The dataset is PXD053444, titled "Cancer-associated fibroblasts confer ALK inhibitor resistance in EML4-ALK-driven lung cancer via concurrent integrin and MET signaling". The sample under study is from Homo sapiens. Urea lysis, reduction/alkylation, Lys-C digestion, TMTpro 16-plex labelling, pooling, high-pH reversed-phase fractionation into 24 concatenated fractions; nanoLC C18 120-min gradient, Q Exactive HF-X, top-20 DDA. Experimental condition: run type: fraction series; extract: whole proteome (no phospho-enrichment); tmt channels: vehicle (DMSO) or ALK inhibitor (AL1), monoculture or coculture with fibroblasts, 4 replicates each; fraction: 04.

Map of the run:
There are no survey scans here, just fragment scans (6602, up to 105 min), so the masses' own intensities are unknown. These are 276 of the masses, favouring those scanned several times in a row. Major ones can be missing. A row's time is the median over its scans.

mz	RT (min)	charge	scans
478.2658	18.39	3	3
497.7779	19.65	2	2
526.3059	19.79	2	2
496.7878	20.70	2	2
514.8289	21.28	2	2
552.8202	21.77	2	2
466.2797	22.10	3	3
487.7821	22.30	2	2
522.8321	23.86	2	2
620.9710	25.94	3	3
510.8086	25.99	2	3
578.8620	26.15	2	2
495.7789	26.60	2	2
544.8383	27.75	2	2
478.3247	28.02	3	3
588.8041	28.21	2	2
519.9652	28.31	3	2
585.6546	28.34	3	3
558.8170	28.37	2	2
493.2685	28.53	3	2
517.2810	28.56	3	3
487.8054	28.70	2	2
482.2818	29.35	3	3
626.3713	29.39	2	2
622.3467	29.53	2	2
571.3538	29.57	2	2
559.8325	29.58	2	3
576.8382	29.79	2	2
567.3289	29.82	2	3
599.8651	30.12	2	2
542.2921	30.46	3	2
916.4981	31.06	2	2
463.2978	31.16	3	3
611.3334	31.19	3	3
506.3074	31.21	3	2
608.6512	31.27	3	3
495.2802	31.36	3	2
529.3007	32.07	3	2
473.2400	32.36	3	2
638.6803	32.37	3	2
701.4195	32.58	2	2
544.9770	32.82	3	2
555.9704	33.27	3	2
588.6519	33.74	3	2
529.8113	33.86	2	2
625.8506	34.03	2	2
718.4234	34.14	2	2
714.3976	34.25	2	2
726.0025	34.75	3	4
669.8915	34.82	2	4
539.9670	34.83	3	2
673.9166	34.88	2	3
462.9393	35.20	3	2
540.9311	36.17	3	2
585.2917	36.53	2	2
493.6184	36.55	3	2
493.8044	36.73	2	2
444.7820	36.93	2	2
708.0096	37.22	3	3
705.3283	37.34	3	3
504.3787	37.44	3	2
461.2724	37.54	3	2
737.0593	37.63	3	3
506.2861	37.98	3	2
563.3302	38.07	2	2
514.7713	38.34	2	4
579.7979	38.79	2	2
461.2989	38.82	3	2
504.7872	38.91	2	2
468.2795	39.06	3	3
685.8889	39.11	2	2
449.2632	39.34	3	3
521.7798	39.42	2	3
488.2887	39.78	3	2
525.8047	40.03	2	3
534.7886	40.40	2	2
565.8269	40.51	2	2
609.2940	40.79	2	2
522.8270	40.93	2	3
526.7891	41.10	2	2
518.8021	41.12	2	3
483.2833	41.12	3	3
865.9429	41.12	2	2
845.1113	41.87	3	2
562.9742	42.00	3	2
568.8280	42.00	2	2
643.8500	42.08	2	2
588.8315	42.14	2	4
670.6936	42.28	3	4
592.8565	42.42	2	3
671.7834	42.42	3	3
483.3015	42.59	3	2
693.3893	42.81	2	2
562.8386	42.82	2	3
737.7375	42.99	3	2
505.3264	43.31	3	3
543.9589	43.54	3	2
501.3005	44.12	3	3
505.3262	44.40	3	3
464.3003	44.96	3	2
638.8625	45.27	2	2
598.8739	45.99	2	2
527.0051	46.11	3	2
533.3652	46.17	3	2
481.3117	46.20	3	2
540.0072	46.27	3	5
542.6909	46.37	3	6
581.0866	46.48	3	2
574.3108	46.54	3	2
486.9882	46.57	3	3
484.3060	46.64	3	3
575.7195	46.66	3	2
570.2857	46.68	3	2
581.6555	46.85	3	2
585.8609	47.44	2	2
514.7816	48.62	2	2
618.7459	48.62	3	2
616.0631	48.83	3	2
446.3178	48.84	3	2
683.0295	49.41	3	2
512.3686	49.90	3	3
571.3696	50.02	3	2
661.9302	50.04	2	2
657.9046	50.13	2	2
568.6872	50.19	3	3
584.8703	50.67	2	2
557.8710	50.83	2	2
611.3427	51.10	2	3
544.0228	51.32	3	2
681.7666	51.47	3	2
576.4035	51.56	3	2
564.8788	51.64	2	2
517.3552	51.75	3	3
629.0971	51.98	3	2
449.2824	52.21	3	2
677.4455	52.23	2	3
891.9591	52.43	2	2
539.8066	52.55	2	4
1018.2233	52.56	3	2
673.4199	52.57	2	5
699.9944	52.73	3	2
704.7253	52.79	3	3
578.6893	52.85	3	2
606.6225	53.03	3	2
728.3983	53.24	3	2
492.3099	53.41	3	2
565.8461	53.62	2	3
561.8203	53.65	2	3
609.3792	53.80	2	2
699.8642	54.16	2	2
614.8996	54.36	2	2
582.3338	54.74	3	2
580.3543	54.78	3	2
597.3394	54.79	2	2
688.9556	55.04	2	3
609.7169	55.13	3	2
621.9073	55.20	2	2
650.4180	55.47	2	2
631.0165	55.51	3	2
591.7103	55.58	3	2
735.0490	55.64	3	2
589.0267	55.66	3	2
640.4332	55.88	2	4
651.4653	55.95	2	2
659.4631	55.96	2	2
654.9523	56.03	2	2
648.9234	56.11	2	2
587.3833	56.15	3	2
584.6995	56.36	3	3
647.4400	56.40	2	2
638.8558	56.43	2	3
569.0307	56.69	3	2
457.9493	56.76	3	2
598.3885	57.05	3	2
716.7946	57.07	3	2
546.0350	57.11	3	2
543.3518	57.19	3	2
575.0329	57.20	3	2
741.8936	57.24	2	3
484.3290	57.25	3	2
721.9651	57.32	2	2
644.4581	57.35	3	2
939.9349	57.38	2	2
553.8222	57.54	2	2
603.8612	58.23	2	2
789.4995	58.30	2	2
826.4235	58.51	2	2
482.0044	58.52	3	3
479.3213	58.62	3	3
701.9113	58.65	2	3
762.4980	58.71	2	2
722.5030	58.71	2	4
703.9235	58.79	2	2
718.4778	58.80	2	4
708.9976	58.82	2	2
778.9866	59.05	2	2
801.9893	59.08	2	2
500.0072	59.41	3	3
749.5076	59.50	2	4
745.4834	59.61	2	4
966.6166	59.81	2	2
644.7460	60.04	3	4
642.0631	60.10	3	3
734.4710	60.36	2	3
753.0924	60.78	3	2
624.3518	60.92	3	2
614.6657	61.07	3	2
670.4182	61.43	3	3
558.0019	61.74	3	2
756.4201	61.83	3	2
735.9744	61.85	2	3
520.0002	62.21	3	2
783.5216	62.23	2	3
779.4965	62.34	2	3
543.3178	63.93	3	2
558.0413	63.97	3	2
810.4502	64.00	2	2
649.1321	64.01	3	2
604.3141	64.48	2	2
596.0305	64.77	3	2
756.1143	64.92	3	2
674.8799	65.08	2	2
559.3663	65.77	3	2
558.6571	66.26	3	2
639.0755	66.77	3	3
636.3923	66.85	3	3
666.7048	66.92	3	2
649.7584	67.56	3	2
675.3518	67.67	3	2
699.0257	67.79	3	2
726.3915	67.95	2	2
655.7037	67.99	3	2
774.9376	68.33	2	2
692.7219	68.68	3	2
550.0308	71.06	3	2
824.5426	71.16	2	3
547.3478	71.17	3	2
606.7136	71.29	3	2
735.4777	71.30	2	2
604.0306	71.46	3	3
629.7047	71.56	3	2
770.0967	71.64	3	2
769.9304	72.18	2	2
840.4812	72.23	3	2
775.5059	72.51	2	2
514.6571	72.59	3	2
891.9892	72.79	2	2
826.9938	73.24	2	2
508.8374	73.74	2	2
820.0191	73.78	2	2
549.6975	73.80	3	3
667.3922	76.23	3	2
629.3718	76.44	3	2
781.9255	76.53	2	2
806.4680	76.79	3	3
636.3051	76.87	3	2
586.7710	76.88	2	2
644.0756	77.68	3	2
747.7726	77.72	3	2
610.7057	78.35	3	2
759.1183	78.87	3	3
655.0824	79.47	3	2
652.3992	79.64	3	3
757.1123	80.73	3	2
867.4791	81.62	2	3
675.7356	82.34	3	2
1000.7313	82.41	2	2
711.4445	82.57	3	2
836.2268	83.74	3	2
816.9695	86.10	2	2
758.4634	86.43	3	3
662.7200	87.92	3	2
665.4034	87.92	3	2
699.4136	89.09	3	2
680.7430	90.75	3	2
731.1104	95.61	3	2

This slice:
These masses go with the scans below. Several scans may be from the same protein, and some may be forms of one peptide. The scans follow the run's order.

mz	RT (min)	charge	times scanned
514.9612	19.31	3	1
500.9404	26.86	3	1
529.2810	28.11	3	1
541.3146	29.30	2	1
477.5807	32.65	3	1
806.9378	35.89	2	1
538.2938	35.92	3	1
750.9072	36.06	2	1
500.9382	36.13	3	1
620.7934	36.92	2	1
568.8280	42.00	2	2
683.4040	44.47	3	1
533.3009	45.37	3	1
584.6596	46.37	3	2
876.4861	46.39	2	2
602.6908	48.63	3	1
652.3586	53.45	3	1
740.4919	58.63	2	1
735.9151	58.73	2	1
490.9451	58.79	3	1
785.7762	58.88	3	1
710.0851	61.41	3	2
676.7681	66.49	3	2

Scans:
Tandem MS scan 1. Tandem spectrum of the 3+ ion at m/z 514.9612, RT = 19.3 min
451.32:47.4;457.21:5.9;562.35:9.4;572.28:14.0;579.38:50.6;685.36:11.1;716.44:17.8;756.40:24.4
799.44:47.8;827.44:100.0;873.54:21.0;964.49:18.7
Annotated peaks: y1 451.32 | y2-NH3 562.35 | b5 572.28 | y2 579.38 | b6 685.36 | y3 716.44 | b7 756.40 | a8 799.44 | b8 827.44 | b9 964.49
Proposed peptide: RAQSELAAHQK[TMTpro] [high, 99%]

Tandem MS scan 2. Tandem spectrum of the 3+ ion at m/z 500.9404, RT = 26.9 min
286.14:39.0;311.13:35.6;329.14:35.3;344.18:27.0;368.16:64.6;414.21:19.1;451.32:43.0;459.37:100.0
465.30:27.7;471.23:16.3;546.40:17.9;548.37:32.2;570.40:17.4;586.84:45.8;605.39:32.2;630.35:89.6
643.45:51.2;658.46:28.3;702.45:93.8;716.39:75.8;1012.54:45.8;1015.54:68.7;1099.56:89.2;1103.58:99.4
Annotated peaks: b3-H2O 311.13 | b3 329.14 | b4-H2O 368.16 | int GEAR 414.21 | y1 451.32 | y6 2+ 465.30 | y2 548.37 | y9 2+ 586.84 | y3 605.39 | y10 2+ 630.35 | y4 702.45
Proposed peptide: [Acetyl]-AQSGGEARPGPK[TMTpro] [high, 99%]

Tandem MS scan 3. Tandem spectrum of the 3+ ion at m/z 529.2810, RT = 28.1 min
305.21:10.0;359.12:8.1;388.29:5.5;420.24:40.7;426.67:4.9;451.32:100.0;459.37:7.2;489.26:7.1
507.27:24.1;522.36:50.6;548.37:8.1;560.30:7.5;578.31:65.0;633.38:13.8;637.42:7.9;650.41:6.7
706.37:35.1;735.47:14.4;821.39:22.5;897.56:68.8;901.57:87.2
Annotated peaks: tag ion 305.21 | b1 420.24 | y1 451.32 | b2-H2O 489.26 | b2 507.27 | y2 522.36 | b3-H2O 560.30 | b3 578.31 | y3-NH3 633.38 | y3 650.41 | b4 706.37 | b5 821.39
Proposed peptide: [TMTpro]-DSAQDDQAK[TMTpro] [high, 99%]

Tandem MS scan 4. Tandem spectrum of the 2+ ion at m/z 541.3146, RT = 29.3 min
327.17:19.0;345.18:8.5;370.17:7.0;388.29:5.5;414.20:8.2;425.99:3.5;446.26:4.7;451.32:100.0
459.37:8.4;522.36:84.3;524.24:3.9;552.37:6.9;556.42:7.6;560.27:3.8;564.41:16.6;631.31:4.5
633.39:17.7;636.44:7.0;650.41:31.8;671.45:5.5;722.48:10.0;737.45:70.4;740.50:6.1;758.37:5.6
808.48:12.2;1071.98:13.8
Annotated peaks: b4-H2O 327.17 | b4 345.18 | b5-H2O 414.20 | y6-H2O 2+ 446.26 | y1 451.32 | b6 560.27 | b7 631.31 | y3-NH3 633.39 | y3 650.41 | y4 737.45 | y5 808.48
Proposed peptide: ATTASQAK[TMTpro] [high, 99%]

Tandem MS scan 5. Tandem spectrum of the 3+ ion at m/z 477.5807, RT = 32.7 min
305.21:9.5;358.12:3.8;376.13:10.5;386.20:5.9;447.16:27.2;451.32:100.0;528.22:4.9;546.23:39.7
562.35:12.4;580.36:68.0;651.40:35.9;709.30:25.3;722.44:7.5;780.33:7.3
Annotated peaks: tag ion 305.21 | b3-H2O 358.12 | b3 376.13 | int SQAV 386.20 | b4 447.16 | y1 451.32 | b5-H2O 528.22 | b5 546.23 | y2-H2O 562.35 | y2 580.36 | y3 651.40 | b6 709.30 | y4 722.44 | b7 780.33
Proposed peptide: C[Carbamidomethyl]SQAVYAAEK[TMTpro] [high, 99%]

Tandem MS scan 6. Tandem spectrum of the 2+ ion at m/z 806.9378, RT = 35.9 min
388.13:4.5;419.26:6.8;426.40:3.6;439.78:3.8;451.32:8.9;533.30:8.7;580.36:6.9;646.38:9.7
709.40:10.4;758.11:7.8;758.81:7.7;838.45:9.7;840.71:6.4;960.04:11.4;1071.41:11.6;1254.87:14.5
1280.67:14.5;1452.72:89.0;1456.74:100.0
Annotated peaks: b1 419.26 | y1 451.32 | b2 533.30 | y2 580.36 | b3 646.38 | y3 709.40 | y4 838.45
Proposed peptide: [TMTpro]-NNIEEEEK[TMTpro] [high, 99%]

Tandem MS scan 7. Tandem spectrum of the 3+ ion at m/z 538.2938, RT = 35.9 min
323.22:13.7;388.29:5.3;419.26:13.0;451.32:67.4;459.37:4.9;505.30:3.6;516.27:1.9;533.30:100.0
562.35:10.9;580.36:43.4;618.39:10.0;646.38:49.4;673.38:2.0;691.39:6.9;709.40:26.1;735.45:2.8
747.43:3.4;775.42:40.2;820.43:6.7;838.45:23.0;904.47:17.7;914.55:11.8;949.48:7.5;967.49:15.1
The same neutral mass as scan 6, in a different charge state and at about the same time. Shared peaks include scan 6's b1, b2, b3, y1, y2, y3 and y4.
Annotated peaks: b1 419.26 | y1 451.32 | a2 505.30 | b2-NH3 516.27 | b2 533.30 | y2-H2O 562.35 | y2 580.36 | a3 618.39 | b3 646.38 | y3-H2O 691.39 | y3 709.40 | a4 747.43 | b4 775.42 | y4-H2O 820.43 | y4 838.45 | b5 904.47 | y5-H2O 949.48 | y5 967.49
Proposed peptide: [TMTpro]-NNIEEEEK[TMTpro] [high, 99%]

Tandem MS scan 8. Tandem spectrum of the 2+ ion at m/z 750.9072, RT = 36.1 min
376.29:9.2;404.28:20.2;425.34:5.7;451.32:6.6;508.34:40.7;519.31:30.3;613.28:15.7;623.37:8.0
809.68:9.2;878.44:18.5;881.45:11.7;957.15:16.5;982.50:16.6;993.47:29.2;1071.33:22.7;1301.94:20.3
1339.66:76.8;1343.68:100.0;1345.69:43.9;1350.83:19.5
Annotated peaks: a1 376.29 | b1 404.28 | y1 451.32 | y2 508.34 | b2 519.31 | y3 623.37 | b5 878.44 | y5 881.45 | y6 982.50 | b6 993.47
Proposed peptide: [TMTpro]-VDTEEDGK[TMTpro] [high, 99%]

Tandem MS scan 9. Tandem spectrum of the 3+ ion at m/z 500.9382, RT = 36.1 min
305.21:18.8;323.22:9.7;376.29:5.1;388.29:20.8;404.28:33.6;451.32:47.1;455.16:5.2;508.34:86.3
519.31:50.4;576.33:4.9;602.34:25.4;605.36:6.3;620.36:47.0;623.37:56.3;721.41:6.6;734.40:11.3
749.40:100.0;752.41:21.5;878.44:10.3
The same neutral mass as scan 8, at another charge and at about the same time. Recurring here: scan 8's b1, b2, b5, y1, y2 and y3.
Annotated peaks: tag ion 305.21 | a1 376.29 | b1 404.28 | y1 451.32 | y2 508.34 | b2 519.31 | b3-H2O 602.34 | y3-H2O 605.36 | b3 620.36 | y3 623.37 | a4 721.41 | y4-H2O 734.40 | b4 749.40 | y4 752.41 | b5 878.44
Proposed peptide: [TMTpro]-VDTEEDGK[TMTpro] [high, 99%]

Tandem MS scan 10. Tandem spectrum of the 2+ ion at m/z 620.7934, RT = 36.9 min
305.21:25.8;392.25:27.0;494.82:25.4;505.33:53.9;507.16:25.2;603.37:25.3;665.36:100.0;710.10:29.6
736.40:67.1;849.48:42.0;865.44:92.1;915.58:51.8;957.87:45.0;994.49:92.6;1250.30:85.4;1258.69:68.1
Annotated peaks: tag ion 305.21 | b1 392.25 | b2 505.33 | b3 665.36 | b4 736.40 | b5 865.44 | b6 994.49
Proposed peptide: [TMTpro]-SLC[Carbamidomethyl]AEENN [high, 99%]

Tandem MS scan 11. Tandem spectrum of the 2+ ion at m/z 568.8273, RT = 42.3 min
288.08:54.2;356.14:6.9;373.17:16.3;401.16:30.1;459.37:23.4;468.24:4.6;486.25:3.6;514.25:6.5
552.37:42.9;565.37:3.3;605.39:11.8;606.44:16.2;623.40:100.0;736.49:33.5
Annotated peaks: b3 288.08 | a4 373.17 | b4 401.16 | b5 514.25 | y2 552.37 | y3-H2O 605.39 | y3 623.40 | y4 736.49
Proposed peptide: DGDLIATK[TMTpro] [high, 99%]

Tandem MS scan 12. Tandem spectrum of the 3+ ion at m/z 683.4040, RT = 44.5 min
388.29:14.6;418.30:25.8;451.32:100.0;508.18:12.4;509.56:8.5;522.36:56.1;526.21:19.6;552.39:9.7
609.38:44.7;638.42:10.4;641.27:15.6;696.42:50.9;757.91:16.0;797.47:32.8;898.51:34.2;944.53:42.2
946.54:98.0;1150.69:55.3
Annotated peaks: b1 418.30 | y1 451.32 | y2 522.36 | y3 609.38 | y4 696.42 | y5 797.47 | y6 898.51 | b8 1150.69
Proposed peptide: [TMTpro]-LFARSTAVTTSSAK[TMTpro] [high, 99%]

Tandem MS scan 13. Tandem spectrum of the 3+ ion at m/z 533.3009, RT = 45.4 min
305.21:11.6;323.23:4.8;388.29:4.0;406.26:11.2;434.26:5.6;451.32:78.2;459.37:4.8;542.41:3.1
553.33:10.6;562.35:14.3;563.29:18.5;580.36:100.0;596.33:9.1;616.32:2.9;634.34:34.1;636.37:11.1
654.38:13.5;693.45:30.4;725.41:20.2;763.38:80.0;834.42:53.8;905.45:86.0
Annotated peaks: tag ion 305.21 | a1 406.26 | b1 434.26 | y1 451.32 | y2-H2O 562.35 | y2 580.36 | b3-H2O 616.32 | b3 634.34 | y3 693.45 | b4 763.38 | b5 834.42 | b6 905.45
Proposed peptide: [TMTpro]-EEAEAALEK[TMTpro] [high, 99%]

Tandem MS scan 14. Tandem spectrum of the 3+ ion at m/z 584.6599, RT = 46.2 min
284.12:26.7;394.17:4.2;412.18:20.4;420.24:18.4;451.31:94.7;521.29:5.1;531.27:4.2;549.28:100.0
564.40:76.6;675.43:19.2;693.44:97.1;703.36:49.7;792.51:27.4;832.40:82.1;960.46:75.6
Annotated peaks: int EPG 284.12 | int PGEQ 412.18 | b1 420.24 | a2 521.29 | b2-H2O 531.27 | b2 549.28 | y2 564.40 | y3-H2O 675.43 | y3 693.44 | b4 703.36 | y4 792.51 | b5 832.40 | b6 960.46
Proposed peptide: [TMTpro]-DEPGEQVELK[TMTpro] [high, 99%]

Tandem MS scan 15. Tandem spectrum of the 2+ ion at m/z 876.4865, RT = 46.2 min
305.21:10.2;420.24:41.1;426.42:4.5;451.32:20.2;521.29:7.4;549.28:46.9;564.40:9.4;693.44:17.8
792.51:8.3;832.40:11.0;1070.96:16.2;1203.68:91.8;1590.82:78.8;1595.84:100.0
Same neutral mass as scan 14, at another charge and at about the same time. Recurring here: scan 14's b1, b2, b5, y2, y3 and y4.
Annotated peaks: tag ion 305.21 | b1 420.24 | y1 451.32 | a2 521.29 | b2 549.28 | y2 564.40 | y3 693.44 | y4 792.51 | b5 832.40 | y8 1203.68
Proposed peptide: [TMTpro]-DEPGEQVELK[TMTpro] [high, 99%]

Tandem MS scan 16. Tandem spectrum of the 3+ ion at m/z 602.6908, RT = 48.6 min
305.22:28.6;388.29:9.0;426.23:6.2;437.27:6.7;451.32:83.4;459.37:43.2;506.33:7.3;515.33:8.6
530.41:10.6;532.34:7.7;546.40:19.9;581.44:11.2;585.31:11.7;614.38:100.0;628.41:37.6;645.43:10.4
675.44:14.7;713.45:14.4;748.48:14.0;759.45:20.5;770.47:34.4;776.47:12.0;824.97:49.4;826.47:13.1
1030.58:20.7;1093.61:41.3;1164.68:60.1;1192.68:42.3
Annotated peaks: b5 2+ 437.27 | y1 451.32 | b2-NH3 515.33 | y2 614.38 | b3-NH3 628.41 | b3 645.43 | y3 713.45 | a4 748.48 | b4-NH3 759.45 | y4 770.47 | b4 776.47 | y6 1030.58 | b7 1093.61 | a8 1164.68 | b8 1192.68
Proposed peptide: [TMTpro]-RAIMPYGVYK[TMTpro] [high, 99%]

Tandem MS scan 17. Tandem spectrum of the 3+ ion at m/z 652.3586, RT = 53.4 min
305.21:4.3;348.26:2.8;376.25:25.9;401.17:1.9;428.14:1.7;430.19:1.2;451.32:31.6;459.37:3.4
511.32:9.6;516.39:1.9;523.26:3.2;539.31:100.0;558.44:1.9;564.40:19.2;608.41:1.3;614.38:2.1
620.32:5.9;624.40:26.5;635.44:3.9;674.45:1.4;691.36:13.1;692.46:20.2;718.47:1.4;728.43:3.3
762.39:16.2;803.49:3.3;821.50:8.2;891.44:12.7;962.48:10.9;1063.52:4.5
Annotated peaks: tag ion 305.21 | int EAAE 401.17 | y1 451.32 | y2 564.40 | b3 620.32 | y3 635.44 | y4-H2O 674.45 | b4 691.36 | y4 692.46 | b5 762.39 | y5-H2O 803.49 | y5 821.50 | b6 891.44 | b7 962.48 | b8 1063.52
Proposed peptide: [TMTpro]-DAEAAEATAEGALK[TMTpro] [high, 99%]

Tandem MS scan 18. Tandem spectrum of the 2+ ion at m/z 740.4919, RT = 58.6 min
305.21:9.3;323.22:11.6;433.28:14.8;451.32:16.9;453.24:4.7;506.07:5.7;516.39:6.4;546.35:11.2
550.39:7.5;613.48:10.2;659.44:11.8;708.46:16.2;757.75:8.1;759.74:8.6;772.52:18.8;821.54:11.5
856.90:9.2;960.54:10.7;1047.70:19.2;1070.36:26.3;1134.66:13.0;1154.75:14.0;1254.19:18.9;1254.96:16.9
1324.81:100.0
Annotated peaks: tag ion 305.21 | b1 433.28 | y1 451.32 | b2 546.35 | y2 550.39 | b3 659.44 | y4 708.46 | b4 772.52 | y5 821.54 | y7 1047.70
Proposed peptide: [TMTpro]-QLLISAVK[TMTpro] [high, 99%]

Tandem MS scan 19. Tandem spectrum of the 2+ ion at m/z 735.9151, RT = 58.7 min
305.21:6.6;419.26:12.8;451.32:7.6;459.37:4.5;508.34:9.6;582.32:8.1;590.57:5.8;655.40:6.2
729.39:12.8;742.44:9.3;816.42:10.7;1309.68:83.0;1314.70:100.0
Annotated peaks: tag ion 305.21 | b1 419.26 | y1 451.32 | y2 508.34 | b2 582.32 | y3 655.40 | b3 729.39 | y4 742.44 | b4 816.42
Proposed peptide: [TMTpro]-NYFSFGK[TMTpro] [high, 99%]

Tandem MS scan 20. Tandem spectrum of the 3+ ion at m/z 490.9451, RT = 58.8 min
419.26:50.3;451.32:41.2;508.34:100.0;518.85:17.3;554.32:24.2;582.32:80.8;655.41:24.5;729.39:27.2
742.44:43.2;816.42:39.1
Same neutral mass as scan 19, at another charge and at about the same time. Recurring here: that scan's b1, b2, b3, b4, y1, y2, y3 and y4.
Annotated peaks: b1 419.26 | y1 451.32 | y2 508.34 | a2 554.32 | b2 582.32 | y3 655.41 | b3 729.39 | y4 742.44 | b4 816.42
Proposed peptide: [TMTpro]-NYFSFGK[TMTpro] [high, 99%]

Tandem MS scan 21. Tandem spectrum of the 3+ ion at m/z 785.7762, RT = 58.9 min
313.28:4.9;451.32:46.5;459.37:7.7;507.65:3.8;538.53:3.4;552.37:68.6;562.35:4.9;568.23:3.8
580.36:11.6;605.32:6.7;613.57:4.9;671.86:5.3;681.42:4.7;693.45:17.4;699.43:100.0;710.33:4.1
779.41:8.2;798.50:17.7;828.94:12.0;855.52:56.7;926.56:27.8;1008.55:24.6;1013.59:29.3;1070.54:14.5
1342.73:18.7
Annotated peaks: y1 451.32 | y2 552.37 | y3-H2O 681.42 | y3 699.43 | y4 798.50 | y5 855.52 | y6 926.56 | b6 1008.55 | y7 1013.59
Proposed peptide: [TMTpro]-RANNTFYGLSAGVFTK[TMTpro] picked at isotope +1 [fairly high, 95%]

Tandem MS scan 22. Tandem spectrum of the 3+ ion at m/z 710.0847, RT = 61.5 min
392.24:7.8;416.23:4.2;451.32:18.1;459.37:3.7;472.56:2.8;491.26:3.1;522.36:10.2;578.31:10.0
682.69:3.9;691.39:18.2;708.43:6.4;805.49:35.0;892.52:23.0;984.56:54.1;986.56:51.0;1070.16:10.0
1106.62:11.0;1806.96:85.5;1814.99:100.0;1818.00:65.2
Annotated peaks: b1 392.24 | y1 451.32 | y2 522.36 | b3 578.31 | b4 691.39 | y3 708.43 | y4 805.49 | y5 892.52 | b7-NH3 1106.62
Proposed peptide: [TMTpro]-SGEILYRISPWAK[TMTpro] [high, 99%]

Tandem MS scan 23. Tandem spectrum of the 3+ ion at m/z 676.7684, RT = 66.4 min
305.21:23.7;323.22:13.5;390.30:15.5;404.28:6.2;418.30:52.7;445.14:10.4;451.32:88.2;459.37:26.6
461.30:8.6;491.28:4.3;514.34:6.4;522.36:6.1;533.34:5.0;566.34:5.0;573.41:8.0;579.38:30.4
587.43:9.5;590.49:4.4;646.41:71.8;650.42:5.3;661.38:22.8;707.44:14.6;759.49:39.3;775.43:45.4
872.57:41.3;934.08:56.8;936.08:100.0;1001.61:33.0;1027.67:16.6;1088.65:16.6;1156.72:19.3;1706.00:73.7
Annotated peaks: tag ion 305.21 | a1 390.30 | b1 418.30 | y1 451.32 | y4 2+ 514.34 | b3 646.41 | b4 759.49 | b5 872.57 | b6 1001.61 | y4 1027.67 | b7 1088.65 | y5 1156.72
Proposed peptide: [TMTpro]-ILDLIESGK[TMTpro]K[TMTpro] [high, 99%]

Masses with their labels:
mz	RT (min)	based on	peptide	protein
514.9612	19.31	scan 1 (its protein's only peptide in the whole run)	RAQSELAAHQK[TMTpro]	PSMA1 (rests on one peptide)
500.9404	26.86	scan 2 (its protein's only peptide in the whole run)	[Acetyl]-AQSGGEARPGPK[TMTpro]	LARP6 (rests on one peptide)
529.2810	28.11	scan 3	[TMTpro]-DSAQDDQAK[TMTpro]	FLII
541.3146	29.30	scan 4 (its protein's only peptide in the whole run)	ATTASQAK[TMTpro]	SERPINH1 (rests on one peptide)
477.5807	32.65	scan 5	C[Carbamidomethyl]SQAVYAAEK[TMTpro]	CSRP1
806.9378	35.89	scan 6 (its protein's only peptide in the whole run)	[TMTpro]-NNIEEEEK[TMTpro]	SLC2A13 (rests on one peptide)
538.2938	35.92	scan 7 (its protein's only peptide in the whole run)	[TMTpro]-NNIEEEEK[TMTpro]	SLC2A13 (rests on one peptide)
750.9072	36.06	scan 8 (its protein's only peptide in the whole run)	[TMTpro]-VDTEEDGK[TMTpro]	AKAP12 (rests on one peptide)
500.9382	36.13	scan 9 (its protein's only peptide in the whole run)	[TMTpro]-VDTEEDGK[TMTpro]	AKAP12 (rests on one peptide)
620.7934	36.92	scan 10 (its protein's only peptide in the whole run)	[TMTpro]-SLC[Carbamidomethyl]AEENN	CENPP (rests on one peptide)
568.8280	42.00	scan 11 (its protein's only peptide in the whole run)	DGDLIATK[TMTpro]	CALU (rests on one peptide)
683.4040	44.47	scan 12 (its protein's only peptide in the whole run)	[TMTpro]-LFARSTAVTTSSAK[TMTpro]	RALY (rests on one peptide)
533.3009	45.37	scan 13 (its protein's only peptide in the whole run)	[TMTpro]-EEAEAALEK[TMTpro]	RMDN3 (rests on one peptide)
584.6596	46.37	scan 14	[TMTpro]-DEPGEQVELK[TMTpro]	HYOU1
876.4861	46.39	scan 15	[TMTpro]-DEPGEQVELK[TMTpro]	HYOU1
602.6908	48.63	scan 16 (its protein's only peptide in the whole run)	[TMTpro]-RAIMPYGVYK[TMTpro]	ATE1 (rests on one peptide)
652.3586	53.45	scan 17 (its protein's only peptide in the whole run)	[TMTpro]-DAEAAEATAEGALK[TMTpro]	NCOR2 (rests on one peptide)
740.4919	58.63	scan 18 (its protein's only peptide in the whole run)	[TMTpro]-QLLISAVK[TMTpro]	RPP14 (rests on one peptide)
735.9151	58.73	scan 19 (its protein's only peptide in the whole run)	[TMTpro]-NYFSFGK[TMTpro]	TMEM87A (rests on one peptide)
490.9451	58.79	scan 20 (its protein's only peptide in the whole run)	[TMTpro]-NYFSFGK[TMTpro]	TMEM87A (rests on one peptide)
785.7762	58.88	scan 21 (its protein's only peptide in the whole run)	[TMTpro]-RANNTFYGLSAGVFTK[TMTpro] picked at isotope +1	ALDH1A1 (rests on one peptide)
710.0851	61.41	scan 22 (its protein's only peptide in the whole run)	[TMTpro]-SGEILYRISPWAK[TMTpro]	GBE1 (rests on one peptide)
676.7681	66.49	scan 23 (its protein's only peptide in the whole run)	[TMTpro]-ILDLIESGK[TMTpro]K[TMTpro]	ALDH1A1 (rests on one peptide)

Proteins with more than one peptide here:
- Scans 21 and 23: 2 peptides of Aldehyde dehydrogenase 1A1 (ALDH1A1, P00352). These scans cover residues 354-363 and 420-435 of its 501 residues.